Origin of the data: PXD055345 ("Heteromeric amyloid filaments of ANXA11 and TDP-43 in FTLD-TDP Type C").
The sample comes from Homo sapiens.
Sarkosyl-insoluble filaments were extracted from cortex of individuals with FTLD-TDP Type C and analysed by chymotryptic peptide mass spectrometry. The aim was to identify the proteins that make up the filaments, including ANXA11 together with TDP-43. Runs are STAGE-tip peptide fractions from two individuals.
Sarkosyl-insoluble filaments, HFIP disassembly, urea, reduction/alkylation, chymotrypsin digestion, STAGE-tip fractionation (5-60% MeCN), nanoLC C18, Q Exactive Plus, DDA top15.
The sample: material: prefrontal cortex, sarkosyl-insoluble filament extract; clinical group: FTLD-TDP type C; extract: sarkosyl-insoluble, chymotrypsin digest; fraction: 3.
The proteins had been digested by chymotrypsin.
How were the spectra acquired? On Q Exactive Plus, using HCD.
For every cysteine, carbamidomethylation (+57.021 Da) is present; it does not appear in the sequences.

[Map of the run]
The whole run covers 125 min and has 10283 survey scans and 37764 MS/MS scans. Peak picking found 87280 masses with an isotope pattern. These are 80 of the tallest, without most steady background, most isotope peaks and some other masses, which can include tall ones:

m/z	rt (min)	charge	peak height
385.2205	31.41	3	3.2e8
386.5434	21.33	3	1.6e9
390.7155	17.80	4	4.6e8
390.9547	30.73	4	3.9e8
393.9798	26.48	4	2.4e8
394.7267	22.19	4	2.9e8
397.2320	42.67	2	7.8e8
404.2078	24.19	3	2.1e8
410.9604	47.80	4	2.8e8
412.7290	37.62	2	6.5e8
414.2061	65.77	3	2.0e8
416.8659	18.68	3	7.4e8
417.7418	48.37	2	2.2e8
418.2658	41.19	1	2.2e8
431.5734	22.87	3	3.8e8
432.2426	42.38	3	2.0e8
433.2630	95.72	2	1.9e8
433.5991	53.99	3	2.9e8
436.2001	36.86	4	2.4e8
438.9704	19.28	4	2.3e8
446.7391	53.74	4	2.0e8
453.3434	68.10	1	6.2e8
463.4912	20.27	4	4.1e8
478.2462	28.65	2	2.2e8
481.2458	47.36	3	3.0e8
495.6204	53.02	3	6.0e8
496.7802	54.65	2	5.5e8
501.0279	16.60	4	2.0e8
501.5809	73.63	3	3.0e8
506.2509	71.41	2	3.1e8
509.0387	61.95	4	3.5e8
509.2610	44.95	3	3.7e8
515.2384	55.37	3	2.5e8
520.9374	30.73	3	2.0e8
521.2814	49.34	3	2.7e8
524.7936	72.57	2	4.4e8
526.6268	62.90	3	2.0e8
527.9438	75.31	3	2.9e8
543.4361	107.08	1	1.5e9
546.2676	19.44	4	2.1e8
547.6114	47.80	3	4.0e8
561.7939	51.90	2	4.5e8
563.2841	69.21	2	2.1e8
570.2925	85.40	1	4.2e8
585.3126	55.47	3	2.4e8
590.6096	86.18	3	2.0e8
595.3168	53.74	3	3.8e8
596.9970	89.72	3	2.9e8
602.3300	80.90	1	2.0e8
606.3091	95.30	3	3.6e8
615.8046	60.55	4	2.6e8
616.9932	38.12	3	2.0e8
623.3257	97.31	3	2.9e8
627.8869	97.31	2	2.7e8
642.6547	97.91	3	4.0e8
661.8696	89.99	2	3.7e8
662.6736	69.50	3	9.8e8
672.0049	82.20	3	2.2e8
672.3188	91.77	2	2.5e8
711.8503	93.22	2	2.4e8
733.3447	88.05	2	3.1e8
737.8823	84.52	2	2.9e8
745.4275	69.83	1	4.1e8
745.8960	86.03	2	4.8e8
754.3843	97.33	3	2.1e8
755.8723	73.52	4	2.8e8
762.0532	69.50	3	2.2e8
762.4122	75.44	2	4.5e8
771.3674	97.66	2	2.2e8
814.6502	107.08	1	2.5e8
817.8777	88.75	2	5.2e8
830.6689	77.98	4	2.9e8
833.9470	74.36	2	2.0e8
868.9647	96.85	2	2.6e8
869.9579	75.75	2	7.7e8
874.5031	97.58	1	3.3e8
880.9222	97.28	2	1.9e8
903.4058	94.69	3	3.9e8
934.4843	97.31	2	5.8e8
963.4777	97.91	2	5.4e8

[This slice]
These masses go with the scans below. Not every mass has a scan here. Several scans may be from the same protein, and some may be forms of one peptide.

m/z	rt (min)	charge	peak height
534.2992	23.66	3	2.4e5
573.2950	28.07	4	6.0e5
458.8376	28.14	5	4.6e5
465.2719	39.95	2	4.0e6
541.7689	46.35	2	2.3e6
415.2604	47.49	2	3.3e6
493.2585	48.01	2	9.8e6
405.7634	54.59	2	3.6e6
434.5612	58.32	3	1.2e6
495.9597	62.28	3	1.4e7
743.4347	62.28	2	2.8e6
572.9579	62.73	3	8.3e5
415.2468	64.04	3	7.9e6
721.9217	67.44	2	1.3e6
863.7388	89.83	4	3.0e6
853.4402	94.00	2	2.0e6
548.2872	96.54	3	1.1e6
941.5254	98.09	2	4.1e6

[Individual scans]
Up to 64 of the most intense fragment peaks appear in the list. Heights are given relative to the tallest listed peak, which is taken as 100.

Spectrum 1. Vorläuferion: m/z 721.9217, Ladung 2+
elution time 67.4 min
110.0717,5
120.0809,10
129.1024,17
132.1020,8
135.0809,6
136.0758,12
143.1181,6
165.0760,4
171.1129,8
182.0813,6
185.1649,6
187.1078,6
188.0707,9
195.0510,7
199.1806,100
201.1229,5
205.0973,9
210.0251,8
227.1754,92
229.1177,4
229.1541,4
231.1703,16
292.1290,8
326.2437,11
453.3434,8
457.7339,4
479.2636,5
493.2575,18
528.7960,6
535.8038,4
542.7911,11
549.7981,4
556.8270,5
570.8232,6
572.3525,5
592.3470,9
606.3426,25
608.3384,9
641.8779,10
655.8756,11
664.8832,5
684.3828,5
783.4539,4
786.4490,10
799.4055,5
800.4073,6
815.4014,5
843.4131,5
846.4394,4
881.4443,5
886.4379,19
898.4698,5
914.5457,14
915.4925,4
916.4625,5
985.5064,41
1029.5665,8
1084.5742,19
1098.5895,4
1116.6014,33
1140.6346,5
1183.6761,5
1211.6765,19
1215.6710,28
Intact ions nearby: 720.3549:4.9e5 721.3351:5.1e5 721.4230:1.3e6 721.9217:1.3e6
Top hit: LIVSDKARDAAAVL with an M+1 precursor 99%
Source protein: Tubulin-specific chaperone D (TBCD, Q9BTW9)
Assigned peaks: 132.1020 y1, 143.1181 internal-AV-CO, 171.1129 internal-AV, 187.1078 internal-VS, 199.1806 a2, 227.1754 b2, 231.1703 y2, 326.2437 b3, 549.7981 y11-H2O^2, 570.8232 b11^2, 606.3426 b12^2, 608.3384 y12^2, 655.8756 b13^2, 664.8832 y13^2, 786.4490 y8, 914.5457 y9, 1029.5665 y10, 1098.5895 y11-H2O, 1116.6014 y11, 1140.6346 b11, 1183.6761 a12, 1211.6765 b12, 1215.6710 y12

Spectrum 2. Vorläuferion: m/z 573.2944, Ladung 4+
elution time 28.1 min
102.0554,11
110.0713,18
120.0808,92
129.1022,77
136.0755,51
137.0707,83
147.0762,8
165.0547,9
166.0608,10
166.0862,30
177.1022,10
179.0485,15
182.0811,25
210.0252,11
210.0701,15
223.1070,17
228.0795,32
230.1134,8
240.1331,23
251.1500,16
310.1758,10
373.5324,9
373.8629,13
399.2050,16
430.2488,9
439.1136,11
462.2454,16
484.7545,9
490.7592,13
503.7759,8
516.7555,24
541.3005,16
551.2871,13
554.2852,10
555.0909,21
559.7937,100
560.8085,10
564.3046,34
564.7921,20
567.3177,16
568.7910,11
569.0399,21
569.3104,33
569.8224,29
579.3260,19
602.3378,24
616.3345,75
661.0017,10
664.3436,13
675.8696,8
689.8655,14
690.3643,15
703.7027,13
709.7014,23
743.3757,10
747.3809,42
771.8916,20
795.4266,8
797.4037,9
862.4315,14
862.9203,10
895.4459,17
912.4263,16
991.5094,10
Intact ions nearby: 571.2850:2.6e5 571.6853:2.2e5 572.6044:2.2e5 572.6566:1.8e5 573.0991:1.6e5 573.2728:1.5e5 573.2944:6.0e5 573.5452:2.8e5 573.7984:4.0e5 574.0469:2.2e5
Top hit: RKPRHQEGEIFDTEKEKY 90%
Source protein: Large ribosomal subunit protein eL6 (RPL6, Q02878)
Assigned peaks: 102.0554 immonium E, 110.0713 immonium H, 120.0808 immonium F, 136.0755 immonium Y, 147.0762 y2-NH3^2, 182.0811 y1, 310.1758 y2, 373.5324 b9^3, 399.2050 y6^2, 551.2871 b9-NH3^2, 559.7937 b9^2, 567.3177 y4, 568.7910 prec-H2O^4, 569.0399 prec-NH3^4, 616.3345 b10^2, 661.0017 b16^3, 689.8655 b11^2, 690.3643 b11^2 iso1, 703.7027 b17^3, 747.3809 b12^2, 797.4037 y6, 862.4315 b14^2, 912.4263 y7

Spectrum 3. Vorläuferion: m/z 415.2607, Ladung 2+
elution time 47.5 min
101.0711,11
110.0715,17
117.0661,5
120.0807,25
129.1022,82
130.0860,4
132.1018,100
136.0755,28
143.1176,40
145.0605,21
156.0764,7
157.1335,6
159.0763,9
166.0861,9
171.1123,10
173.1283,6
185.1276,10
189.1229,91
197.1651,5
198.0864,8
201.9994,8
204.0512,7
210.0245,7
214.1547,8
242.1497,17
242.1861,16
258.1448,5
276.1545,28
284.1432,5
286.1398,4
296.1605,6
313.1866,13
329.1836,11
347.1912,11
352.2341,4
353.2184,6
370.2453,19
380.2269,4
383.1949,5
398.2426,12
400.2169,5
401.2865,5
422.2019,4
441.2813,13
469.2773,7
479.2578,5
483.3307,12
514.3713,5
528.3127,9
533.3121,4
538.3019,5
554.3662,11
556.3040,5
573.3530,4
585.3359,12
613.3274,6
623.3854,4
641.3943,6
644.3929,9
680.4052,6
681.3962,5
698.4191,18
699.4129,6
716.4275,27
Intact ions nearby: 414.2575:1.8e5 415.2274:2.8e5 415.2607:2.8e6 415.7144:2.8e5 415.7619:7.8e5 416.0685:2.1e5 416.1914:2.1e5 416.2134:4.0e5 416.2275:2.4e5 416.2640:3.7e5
Top hit: LKQLASGL 99%
Source protein: Large ribosomal subunit protein eL6 (RPL6, Q02878)
Assigned peaks: 101.0711 immonium Q, 117.0661 internal-SG-CO, 132.1018 y1, 145.0605 internal-SG, 157.1335 internal-LA-CO, 159.0763 internal-AS, 171.1123 y2-H2O, 185.1276 internal-LA, 189.1229 y2, 214.1547 internal-QL-CO, 242.1497 internal-QL, 242.1861 b2, 258.1448 y3-H2O, 276.1545 y3, 313.1866 internal-QLA, 329.1836 y4-H2O, 347.1912 y4, 352.2341 b3-H2O, 353.2184 b3-NH3, 370.2453 b3, 400.2169 internal-QLAS, 441.2813 internal-KQLA, 483.3307 b4, 554.3662 b5, 623.3854 b6-H2O, 641.3943 b6, 680.4052 b7-H2O, 681.3962 b7-NH3, 698.4191 b7, 699.4129 y7-NH3, 716.4275 y7

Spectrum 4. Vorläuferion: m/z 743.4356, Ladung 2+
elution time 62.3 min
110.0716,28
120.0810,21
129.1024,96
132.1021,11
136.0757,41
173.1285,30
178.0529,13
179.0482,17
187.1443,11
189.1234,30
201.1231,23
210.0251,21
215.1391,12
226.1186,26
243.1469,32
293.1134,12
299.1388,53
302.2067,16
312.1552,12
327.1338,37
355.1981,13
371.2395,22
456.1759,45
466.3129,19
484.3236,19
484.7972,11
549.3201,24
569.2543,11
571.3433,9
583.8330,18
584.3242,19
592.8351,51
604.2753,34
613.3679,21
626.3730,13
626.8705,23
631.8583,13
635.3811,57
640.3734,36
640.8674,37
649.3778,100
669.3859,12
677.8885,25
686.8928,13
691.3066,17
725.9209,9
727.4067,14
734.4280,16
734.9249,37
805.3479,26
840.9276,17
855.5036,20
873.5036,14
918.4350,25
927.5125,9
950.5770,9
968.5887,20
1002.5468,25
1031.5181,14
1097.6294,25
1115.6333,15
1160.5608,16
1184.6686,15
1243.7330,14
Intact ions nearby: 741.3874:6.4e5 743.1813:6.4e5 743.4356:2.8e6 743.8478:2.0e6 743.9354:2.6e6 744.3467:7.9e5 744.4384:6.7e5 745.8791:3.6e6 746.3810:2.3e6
Top hit: KNKIENKIESIGL 99%
Source protein: PRA1 family protein 2 (PRAF2, O60831)
Assigned peaks: 132.1021 y1, 173.1285 internal-SI-CO, 189.1234 y2, 201.1231 internal-SI, 226.1186 b2-NH3, 243.1469 b2, 302.2067 y3, 371.2395 b3, 466.3129 b4-H2O, 484.3236 b4, 484.7972 b8^2, 549.3201 b9^2, 583.8330 b10-H2O^2, 584.3242 b10-NH3^2, 592.8351 b10^2, 613.3679 b5, 640.3734 b11-H2O^2, 640.8674 b11-NH3^2, 649.3778 b11^2, 677.8885 b12^2, 727.4067 b6, 734.4280 prec-H2O^2, 734.9249 prec-NH3^2, 855.5036 b7, 873.5036 y8, 950.5770 b8-H2O, 968.5887 b8, 1002.5468 y9, 1097.6294 b9, 1115.6333 y10, 1184.6686 b10, 1243.7330 y11

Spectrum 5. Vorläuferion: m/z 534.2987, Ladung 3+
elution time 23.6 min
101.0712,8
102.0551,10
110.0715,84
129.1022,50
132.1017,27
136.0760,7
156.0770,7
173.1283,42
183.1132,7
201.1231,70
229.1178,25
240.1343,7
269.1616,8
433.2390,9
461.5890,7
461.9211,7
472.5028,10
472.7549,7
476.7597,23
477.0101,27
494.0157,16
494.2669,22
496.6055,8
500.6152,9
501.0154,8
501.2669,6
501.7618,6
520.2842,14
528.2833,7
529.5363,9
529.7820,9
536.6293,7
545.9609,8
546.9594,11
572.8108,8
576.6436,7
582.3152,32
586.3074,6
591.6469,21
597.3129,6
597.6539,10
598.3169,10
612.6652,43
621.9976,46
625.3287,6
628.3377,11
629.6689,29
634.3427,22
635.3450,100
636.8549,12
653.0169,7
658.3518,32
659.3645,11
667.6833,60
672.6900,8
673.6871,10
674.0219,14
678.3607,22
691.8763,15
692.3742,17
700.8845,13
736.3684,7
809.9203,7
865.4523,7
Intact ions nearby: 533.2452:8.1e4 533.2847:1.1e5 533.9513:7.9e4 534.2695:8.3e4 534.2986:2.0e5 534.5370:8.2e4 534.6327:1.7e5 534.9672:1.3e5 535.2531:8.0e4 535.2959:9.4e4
Top hit: TVQKKGYHEIREL 90%
Source protein: Receptor-type tyrosine-protein phosphatase T (PTPRT, O14522)
Assigned peaks: 101.0712 immonium Q, 102.0551 immonium E, 110.0715 immonium H, 132.1017 y1, 136.0760 immonium Y, 173.1283 a2, 183.1132 b2-H2O, 201.1231 b2, 500.6152 y12^3, 572.8108 y9^2, 628.3377 y10-NH3^2, 636.8549 y10^2, 659.3645 y5, 691.8763 y11-H2O^2, 692.3742 y11-NH3^2, 700.8845 y11^2

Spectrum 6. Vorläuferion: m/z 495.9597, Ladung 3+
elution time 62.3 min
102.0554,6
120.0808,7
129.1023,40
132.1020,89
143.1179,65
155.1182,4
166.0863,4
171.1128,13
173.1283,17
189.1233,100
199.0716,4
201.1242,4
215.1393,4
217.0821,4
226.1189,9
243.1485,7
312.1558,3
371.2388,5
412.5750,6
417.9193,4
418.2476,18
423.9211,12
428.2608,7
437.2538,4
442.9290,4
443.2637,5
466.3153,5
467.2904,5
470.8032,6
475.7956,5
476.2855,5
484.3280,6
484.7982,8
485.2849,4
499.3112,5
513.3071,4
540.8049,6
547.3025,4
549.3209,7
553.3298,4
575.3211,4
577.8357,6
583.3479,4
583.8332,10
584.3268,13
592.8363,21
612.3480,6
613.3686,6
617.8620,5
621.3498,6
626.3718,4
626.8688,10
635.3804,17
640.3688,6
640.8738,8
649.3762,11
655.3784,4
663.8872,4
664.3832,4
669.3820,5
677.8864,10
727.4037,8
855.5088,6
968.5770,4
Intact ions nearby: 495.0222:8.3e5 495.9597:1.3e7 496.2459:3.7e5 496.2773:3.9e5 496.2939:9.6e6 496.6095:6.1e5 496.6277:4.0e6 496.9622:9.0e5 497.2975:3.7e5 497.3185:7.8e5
Same neutral mass as scan 4, in a different charge state and at about the same time. Recurring here: that scan's b8, b8^2, b9^2, b10^2, b11^2, b12^2, y1 and y2.
Top hit: KNKIENKIESIGL 99%
Source protein: PRA1 family protein 2 (PRAF2, O60831)
Assigned peaks: 102.0554 immonium E, 132.1020 y1, 171.1128 y2-H2O, 173.1283 internal-SI-CO, 189.1233 y2, 199.0716 internal-ES-H2O, 201.1242 internal-SI, 217.0821 internal-ES, 226.1189 b2-NH3, 243.1485 b2, 371.2388 b3, 428.2608 b7^2, 437.2538 y8^2, 466.3153 b4-H2O, 467.2904 b4-NH3, 475.7956 b8-H2O^2, 476.2855 b8-NH3^2, 484.3280 b4, 484.7982 b8^2, 540.8049 b9-NH3^2, 549.3209 b9^2, 583.8332 b10-H2O^2, 584.3268 b10-NH3^2, 592.8363 b10^2, 613.3686 b5, 640.3688 b11-H2O^2, 640.8738 b11-NH3^2, 649.3762 b11^2, 669.3820 b12-NH3^2, 677.8864 b12^2, 727.4037 b6, 855.5088 b7, 968.5770 b8

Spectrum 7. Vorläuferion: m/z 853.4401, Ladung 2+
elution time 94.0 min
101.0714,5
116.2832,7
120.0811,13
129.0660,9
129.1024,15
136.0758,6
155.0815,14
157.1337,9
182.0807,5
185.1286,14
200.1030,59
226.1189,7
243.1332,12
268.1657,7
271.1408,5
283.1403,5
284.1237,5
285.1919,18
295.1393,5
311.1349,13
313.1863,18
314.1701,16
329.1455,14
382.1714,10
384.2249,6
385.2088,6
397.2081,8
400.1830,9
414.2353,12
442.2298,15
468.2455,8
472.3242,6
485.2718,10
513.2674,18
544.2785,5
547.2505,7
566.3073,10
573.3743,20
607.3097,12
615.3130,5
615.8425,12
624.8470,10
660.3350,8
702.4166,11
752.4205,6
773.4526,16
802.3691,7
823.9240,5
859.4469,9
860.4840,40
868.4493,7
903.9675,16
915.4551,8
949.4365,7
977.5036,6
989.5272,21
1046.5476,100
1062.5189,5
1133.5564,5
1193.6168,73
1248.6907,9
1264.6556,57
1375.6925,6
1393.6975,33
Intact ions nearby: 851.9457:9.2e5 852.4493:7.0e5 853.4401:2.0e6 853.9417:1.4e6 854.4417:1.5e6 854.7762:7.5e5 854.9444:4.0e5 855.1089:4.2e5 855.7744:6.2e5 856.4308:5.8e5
Top hit: GAALEAFGESAETRALL 99%
Source protein: Tubulin-specific chaperone D (TBCD, Q9BTW9)
Assigned peaks: 101.0714 a2, 120.0811 immonium F, 129.0660 b2, 157.1337 internal-AL-CO, 185.1286 internal-AL, 200.1030 b3, 243.1332 internal-LE, 285.1919 a4, 313.1863 b4, 314.1701 internal-ALE, 385.2088 internal-AALE, 414.2353 a5, 442.2298 b5, 472.3242 y4, 485.2718 a6, 513.2674 b6, 573.3743 y5, 660.3350 b7, 702.4166 y6, 773.4526 y7, 860.4840 y8, 989.5272 y9, 1046.5476 y10, 1193.6168 y11, 1264.6556 y12, 1375.6925 y13-H2O, 1393.6975 y13

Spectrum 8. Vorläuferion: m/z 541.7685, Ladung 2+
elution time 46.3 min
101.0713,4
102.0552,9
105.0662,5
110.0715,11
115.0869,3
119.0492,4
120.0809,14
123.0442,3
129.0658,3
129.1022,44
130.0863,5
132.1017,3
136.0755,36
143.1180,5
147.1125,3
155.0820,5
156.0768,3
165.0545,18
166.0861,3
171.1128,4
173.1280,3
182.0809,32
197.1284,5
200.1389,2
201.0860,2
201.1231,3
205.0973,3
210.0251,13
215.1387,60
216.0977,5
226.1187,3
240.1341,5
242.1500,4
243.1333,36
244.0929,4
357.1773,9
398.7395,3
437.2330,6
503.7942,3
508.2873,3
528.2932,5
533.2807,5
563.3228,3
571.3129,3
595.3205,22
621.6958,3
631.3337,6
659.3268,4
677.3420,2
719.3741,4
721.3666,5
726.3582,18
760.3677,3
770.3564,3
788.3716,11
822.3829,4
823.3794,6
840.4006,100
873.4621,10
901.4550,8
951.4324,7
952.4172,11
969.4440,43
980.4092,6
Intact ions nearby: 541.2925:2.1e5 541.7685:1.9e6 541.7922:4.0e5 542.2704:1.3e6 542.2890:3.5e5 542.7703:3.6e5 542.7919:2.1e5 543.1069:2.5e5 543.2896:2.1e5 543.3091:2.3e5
Top hit: IENMSRGIY 99%
Source protein: PHD finger protein 6 (PHF6, Q8IWS0)
Assigned peaks: 102.0552 immonium E, 136.0755 immonium Y, 143.1180 internal-GI-CO, 171.1128 internal-GI, 182.0809 y1, 215.1387 a2, 216.0977 internal-EN-CO, 243.1333 b2, 244.0929 internal-EN, 357.1773 b3, 508.2873 y4, 595.3205 y5, 726.3582 y6, 770.3564 b7-H2O, 788.3716 b7, 823.3794 y7-NH3, 840.4006 y7, 873.4621 a8, 901.4550 b8, 951.4324 y8-H2O, 952.4172 y8-NH3, 969.4440 y8

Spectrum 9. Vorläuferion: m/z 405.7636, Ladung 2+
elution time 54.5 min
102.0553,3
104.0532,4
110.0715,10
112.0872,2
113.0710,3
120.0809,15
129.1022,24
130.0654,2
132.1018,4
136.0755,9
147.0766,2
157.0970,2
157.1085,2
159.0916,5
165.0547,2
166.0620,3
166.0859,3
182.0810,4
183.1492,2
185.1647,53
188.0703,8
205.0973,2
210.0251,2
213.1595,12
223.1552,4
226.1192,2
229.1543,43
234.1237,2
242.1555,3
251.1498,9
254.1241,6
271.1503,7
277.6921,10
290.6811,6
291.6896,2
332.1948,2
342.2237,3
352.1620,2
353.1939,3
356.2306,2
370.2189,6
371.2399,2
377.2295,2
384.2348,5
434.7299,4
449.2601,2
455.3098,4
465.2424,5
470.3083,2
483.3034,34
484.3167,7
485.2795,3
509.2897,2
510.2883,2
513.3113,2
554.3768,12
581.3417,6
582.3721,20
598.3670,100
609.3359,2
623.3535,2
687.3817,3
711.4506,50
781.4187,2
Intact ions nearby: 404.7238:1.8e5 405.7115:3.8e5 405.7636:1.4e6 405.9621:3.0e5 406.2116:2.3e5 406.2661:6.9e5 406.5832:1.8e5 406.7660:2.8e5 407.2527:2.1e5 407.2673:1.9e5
Top hit: VLNRVPL 99%
Source protein: Large ribosomal subunit protein eL6 (RPL6, Q02878) (or a close relative)
Assigned peaks: 112.0872 immonium R-NH3, 132.1018 y1, 185.1647 a2, 213.1595 b2, 229.1543 y2, 242.1555 b4^2, 271.1503 internal-NR, 291.6896 b5^2, 356.2306 y6^2, 370.2189 internal-NRV, 384.2348 internal-LNR, 455.3098 a4, 483.3034 b4, 554.3768 a5, 581.3417 y5-NH3, 582.3721 b5, 598.3670 y5, 711.4506 y6

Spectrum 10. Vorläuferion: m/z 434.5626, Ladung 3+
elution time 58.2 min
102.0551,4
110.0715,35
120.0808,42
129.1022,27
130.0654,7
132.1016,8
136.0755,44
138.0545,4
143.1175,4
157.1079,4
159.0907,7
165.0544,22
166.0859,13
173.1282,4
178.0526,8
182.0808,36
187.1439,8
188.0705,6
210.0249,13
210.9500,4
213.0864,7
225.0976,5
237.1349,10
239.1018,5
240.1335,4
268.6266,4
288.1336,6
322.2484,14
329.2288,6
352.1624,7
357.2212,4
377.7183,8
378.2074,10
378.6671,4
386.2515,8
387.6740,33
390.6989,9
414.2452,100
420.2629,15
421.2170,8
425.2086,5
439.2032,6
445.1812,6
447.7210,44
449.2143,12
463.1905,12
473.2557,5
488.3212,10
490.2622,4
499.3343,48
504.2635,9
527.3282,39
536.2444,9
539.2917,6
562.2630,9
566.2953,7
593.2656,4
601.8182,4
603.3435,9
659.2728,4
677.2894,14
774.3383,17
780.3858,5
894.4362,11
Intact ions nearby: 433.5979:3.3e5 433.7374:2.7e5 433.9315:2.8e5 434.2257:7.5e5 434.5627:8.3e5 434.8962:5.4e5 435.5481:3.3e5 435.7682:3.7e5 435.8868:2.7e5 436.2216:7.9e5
Top hit: CHRVINNLLY 90%
Source protein: PRA1 family protein 2 (PRAF2, O60831)
Assigned peaks: 110.0715 immonium H, 136.0755 immonium Y, 182.0808 y1, 268.6266 b4-NH3^2, 390.6989 b6^2, 439.2032 b7-NH3^2, 447.7210 b7^2, 504.2635 b8^2, 536.2444 b4-NH3, 780.3858 b6, 894.4362 b7

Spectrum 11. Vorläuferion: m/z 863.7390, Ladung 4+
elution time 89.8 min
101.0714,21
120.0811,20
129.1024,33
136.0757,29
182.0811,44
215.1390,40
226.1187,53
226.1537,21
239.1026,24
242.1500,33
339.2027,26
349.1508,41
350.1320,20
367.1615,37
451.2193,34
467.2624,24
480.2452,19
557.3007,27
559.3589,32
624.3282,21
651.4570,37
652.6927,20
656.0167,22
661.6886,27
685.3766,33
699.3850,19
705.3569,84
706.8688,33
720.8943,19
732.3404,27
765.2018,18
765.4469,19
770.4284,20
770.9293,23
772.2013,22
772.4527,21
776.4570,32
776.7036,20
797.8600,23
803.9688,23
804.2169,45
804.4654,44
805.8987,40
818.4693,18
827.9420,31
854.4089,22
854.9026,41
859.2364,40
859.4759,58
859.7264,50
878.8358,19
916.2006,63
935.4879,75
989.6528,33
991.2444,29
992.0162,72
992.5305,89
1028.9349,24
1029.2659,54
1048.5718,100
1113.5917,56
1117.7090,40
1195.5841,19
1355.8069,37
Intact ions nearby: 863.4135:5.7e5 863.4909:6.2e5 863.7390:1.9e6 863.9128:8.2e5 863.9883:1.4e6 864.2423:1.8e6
Top hit: EITEQRKIDQKAVDSQILPKIKAIPQLQGY with an M+1 precursor 90%
Source protein: Large ribosomal subunit protein eL6 (RPL6, Q02878)
Assigned peaks: 101.0714 immonium Q, 136.0757 immonium Y, 182.0811 y1, 215.1390 a2, 226.1187 internal-PQ, 226.1537 internal-PK, 239.1026 y2, 242.1500 internal-QI, 339.2027 internal-IPQ, 349.1508 y3-H2O, 350.1320 y3-NH3, 367.1615 y3, 467.2624 internal-PQLQ, 480.2452 y4, 557.3007 b9^2, 651.4570 internal-PKIKAI, 661.6886 b17^3, 685.3766 b11^2, 699.3850 b18^3, 705.3569 y6, 720.8943 b12^2, 770.4284 b13^2, 770.9293 b13^2 iso1, 818.4693 y22^3, 827.9420 b14^2, 859.2364 prec-NH3^4, 916.2006 b24^3, 935.4879 b16^2, 991.2444 b26^3, 1028.9349 b27^3, 1029.2659 b27^3 iso1, 1048.5718 b18^2, 1113.5917 b9, 1355.8069 y12

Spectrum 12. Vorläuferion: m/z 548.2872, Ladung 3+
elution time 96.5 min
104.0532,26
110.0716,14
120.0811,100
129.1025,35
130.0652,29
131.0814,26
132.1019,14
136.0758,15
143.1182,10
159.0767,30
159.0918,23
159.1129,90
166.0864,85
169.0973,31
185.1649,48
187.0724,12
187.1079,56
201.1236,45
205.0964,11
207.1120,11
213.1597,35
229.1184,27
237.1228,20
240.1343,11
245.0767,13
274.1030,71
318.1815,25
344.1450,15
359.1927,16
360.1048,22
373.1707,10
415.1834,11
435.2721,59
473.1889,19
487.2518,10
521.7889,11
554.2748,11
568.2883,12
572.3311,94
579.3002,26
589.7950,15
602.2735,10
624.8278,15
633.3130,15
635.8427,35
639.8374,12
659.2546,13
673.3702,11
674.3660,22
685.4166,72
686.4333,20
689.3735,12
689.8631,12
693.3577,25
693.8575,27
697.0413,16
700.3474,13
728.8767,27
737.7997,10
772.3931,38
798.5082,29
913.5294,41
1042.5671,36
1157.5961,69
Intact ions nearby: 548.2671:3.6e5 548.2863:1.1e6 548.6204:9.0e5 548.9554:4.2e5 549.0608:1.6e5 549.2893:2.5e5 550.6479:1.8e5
Top hit: VSADIDEDIIHRIF 99%
Source protein: Receptor-type tyrosine-protein phosphatase T (PTPRT, O14522)
Assigned peaks: 110.0716 immonium H, 120.0811 immonium F, 131.0814 internal-SA-CO, 159.0767 internal-SA, 159.1129 a2, 166.0864 y1, 169.0973 b2-H2O, 187.0724 internal-AD, 187.1079 b2, 201.1236 internal-DI-CO, 229.1184 internal-DI, 240.1343 b3-H2O, 245.0767 internal-DE, 274.1030 internal-SAD, 344.1450 internal-DID, 360.1048 internal-DED, 373.1707 b4, 415.1834 internal-ADID, 435.2721 y3, 473.1889 internal-DIDE, 521.7889 y8^2, 572.3311 y4, 579.3002 y9^2, 635.8427 y10^2, 685.4166 y5, 693.3577 y11^2, 693.8575 y11^2 iso1, 728.8767 y12^2, 772.3931 y13^2, 913.5294 y7, 1042.5671 y8, 1157.5961 y9

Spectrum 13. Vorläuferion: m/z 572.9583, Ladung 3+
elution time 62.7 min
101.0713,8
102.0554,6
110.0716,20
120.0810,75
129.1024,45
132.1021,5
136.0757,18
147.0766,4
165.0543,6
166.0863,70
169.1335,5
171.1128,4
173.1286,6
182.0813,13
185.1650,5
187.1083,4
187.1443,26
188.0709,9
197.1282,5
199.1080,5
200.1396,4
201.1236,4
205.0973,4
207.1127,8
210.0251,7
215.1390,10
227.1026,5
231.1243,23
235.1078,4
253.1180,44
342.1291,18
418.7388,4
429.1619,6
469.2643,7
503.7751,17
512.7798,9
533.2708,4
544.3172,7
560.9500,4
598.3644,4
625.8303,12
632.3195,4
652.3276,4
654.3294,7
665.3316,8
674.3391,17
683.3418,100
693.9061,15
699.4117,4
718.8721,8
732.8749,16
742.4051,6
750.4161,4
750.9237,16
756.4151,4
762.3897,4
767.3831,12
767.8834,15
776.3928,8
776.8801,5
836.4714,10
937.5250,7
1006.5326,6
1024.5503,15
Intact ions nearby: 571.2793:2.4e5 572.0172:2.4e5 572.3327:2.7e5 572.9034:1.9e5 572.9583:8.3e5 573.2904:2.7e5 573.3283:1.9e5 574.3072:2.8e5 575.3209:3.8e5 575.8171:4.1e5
Top hit: TGLRAVTHTSPEDVSF 99%
Source protein: Tubulin-specific chaperone D (TBCD, Q9BTW9)
Assigned peaks: 102.0554 immonium E, 110.0716 immonium H, 120.0810 immonium F, 166.0863 y1, 171.1128 internal-GL, 173.1286 internal-VT-CO, 187.1083 internal-VS, 199.1080 internal-PE-CO, 201.1236 internal-VT, 227.1026 internal-PE, 235.1078 y2-H2O, 253.1180 y2, 342.1291 internal-PED, 418.7388 b8^2, 429.1619 internal-SPED, 469.2643 b9^2, 503.7751 b10-H2O^2, 512.7798 b10^2, 598.3644 b6, 625.8303 b12^2, 674.3391 b13-H2O^2, 683.3418 b13^2, 699.4117 b7, 732.8749 b14^2, 767.3831 b15-H2O^2, 767.8834 b15-NH3^2, 776.3928 b15^2, 836.4714 b8, 937.5250 b9, 1006.5326 b10-H2O, 1024.5503 b10

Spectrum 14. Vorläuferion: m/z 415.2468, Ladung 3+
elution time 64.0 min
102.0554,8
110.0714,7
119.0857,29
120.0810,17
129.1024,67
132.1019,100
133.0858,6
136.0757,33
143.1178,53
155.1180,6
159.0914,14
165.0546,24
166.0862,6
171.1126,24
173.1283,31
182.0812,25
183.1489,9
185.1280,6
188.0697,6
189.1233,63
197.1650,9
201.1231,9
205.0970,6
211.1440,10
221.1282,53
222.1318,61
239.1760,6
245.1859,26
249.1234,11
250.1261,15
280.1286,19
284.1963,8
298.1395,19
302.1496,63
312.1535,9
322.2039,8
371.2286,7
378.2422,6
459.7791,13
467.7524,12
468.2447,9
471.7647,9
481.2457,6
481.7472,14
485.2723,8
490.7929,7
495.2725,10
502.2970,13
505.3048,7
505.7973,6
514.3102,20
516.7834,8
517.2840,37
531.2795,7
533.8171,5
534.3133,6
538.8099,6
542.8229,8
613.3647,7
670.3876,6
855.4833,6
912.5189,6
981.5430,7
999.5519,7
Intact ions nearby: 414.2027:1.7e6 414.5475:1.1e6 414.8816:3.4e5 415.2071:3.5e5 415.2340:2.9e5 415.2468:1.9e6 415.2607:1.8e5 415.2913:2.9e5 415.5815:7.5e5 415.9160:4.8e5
Against scan 4, the neutral mass is about 242.14 Da lighter. The peaks in common include scan 4's y1 and y2. Shifted by that mass, divided by the ion's charge: that scan's b5 to 371.2286 (b3 here), b6 to 485.2723 (b4 here), b7 to 613.3647 (b5 here), b9 to 855.4833 (b7 here), b10^2 to 471.7647 (b8^2 here).
Top hit: KIENKIESIGL 99%
Source protein: PRA1 family protein 2 (PRAF2, O60831)
Assigned peaks: 102.0554 immonium E, 132.1019 y1, 171.1126 y2-H2O, 189.1233 y2, 284.1963 y3-H2O, 371.2286 b3, 468.2447 b4-NH3, 471.7647 b8^2, 485.2723 b4, 613.3647 b5, 855.4833 b7

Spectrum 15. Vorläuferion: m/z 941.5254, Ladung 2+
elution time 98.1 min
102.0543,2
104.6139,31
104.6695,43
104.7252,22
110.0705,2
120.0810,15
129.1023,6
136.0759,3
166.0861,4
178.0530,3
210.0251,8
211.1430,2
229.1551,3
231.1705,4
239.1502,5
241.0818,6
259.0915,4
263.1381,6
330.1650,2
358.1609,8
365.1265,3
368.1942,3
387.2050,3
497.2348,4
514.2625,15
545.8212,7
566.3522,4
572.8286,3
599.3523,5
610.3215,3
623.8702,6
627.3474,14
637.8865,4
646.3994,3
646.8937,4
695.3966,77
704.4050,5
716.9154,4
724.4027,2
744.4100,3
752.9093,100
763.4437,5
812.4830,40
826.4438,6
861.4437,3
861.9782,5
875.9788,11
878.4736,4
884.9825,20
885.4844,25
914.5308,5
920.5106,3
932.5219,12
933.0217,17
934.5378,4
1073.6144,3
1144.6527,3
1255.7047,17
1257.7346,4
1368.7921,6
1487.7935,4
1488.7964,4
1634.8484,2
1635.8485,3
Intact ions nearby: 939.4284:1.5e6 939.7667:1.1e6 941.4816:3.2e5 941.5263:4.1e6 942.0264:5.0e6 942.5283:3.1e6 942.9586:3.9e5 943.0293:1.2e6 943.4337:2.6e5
Top hit: [Acetyl]-SEVRLPPLRALDDFVL 99%
Source protein: PRA1 family protein 2 (PRAF2, O60831)
Assigned peaks: 102.0543 a1, 120.0810 immonium F, 211.1430 internal-LP, 231.1705 y2, 241.0818 b2-H2O, 259.0915 b2, 330.1650 a3, 358.1609 b3, 497.2348 b4-NH3, 514.2625 b4, 545.8212 b9^2, 572.8286 b10-NH3^2, 599.3523 a5, 610.3215 b5-NH3, 627.3474 b5, 637.8865 b11^2, 695.3966 b12^2, 724.4027 b6, 752.9093 b13^2, 812.4830 y14^2, 826.4438 b14^2, 875.9788 b15^2, 932.5219 prec-H2O^2, 933.0217 prec-NH3^2, 934.5378 b8, 1073.6144 b9-NH3, 1144.6527 b10-NH3, 1255.7047 y11, 1257.7346 b11-NH3, 1368.7921 y12, 1487.7935 b13-NH3, 1488.7964 b13-NH3 iso1, 1634.8484 b14-NH3, 1635.8485 b14-NH3 iso1

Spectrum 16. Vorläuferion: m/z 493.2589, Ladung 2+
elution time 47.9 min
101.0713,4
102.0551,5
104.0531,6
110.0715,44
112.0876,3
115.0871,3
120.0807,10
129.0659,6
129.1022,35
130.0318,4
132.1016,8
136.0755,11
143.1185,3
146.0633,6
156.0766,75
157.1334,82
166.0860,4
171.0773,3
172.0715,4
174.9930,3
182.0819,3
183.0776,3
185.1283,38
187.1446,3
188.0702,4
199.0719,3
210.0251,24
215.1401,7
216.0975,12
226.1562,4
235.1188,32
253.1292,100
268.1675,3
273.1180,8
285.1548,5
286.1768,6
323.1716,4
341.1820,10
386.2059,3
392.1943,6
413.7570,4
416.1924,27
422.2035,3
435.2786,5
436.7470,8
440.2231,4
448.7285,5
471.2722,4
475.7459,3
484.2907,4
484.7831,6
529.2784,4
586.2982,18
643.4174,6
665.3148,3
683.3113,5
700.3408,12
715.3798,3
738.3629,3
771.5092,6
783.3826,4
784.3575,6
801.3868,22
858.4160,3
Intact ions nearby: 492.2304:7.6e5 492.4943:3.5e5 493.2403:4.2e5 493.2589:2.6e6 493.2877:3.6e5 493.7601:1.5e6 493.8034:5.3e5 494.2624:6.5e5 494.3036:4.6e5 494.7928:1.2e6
Top hit: ALTNGIYPH 99%
Source protein: Large ribosomal subunit protein eL6 (RPL6, Q02878)
Assigned peaks: 110.0715 immonium H, 136.0755 immonium Y, 156.0766 y1, 157.1334 a2, 172.0715 internal-NG, 185.1283 b2, 187.1446 internal-LT-CO, 215.1401 internal-LT, 216.0975 internal-TN, 235.1188 y2-H2O, 253.1292 y2, 268.1675 b3-H2O, 273.1180 internal-TNG, 285.1548 internal-NGI, 286.1768 b3, 386.2059 internal-LTNG, 392.1943 y7-H2O^2, 416.1924 y3, 529.2784 y4, 586.2982 y5, 683.3113 y6-NH3, 700.3408 y6, 715.3798 b7-H2O, 783.3826 y7-H2O, 784.3575 y7-NH3, 801.3868 y7

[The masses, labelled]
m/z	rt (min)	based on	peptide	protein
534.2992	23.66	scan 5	TVQKKGYHEIREL	PTPRT
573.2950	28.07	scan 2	RKPRHQEGEIFDTEKEKY	RPL6
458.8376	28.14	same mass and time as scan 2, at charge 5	RKPRHQEGEIFDTEKEKY	RPL6
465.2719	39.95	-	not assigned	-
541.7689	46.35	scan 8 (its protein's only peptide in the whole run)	IENMSRGIY	PHF6 (rests on one peptide)
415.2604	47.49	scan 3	LKQLASGL	RPL6
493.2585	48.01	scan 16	ALTNGIYPH	RPL6
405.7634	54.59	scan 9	VLNRVPL	RPL6 (or a close relative)
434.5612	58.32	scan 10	CHRVINNLLY	PRAF2
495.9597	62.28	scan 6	KNKIENKIESIGL	PRAF2
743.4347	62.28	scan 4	KNKIENKIESIGL	PRAF2
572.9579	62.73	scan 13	TGLRAVTHTSPEDVSF	TBCD
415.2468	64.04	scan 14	KIENKIESIGL	PRAF2
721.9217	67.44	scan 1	LIVSDKARDAAAVL with an M+1 precursor	TBCD
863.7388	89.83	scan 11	EITEQRKIDQKAVDSQILPKIKAIPQLQGY with an M+1 precursor	RPL6
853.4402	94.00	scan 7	GAALEAFGESAETRALL	TBCD
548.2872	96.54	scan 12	VSADIDEDIIHRIF	PTPRT
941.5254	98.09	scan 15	[Acetyl]-SEVRLPPLRALDDFVL	PRAF2

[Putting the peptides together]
- Scans 1, 7 and 13: 3 peptides of Tubulin-specific chaperone D (TBCD, Q9BTW9). These scans cover residues 24-40, 197-210 and 796-811 of its 1192 residues.
- Scans 2, 3, 9, 11 and 16: 5 peptides of Large ribosomal subunit protein eL6 (RPL6, Q02878). These scans cover residues 165-172, 180-186, 223-270 and 276-284 of its 288 residues. 1 of the peptides could also come from a close relative.
- Scans 4, 6, 10, 14 and 15: 4 peptides of PRA1 family protein 2 (PRAF2, O60831). These scans cover residues 2-17, 34-43 and 146-158 of its 178 residues.
- Scans 5 and 12: 2 peptides of Receptor-type tyrosine-protein phosphatase T (PTPRT, O14522). These scans cover residues 1030-1042 and 1304-1317 of its 1441 residues.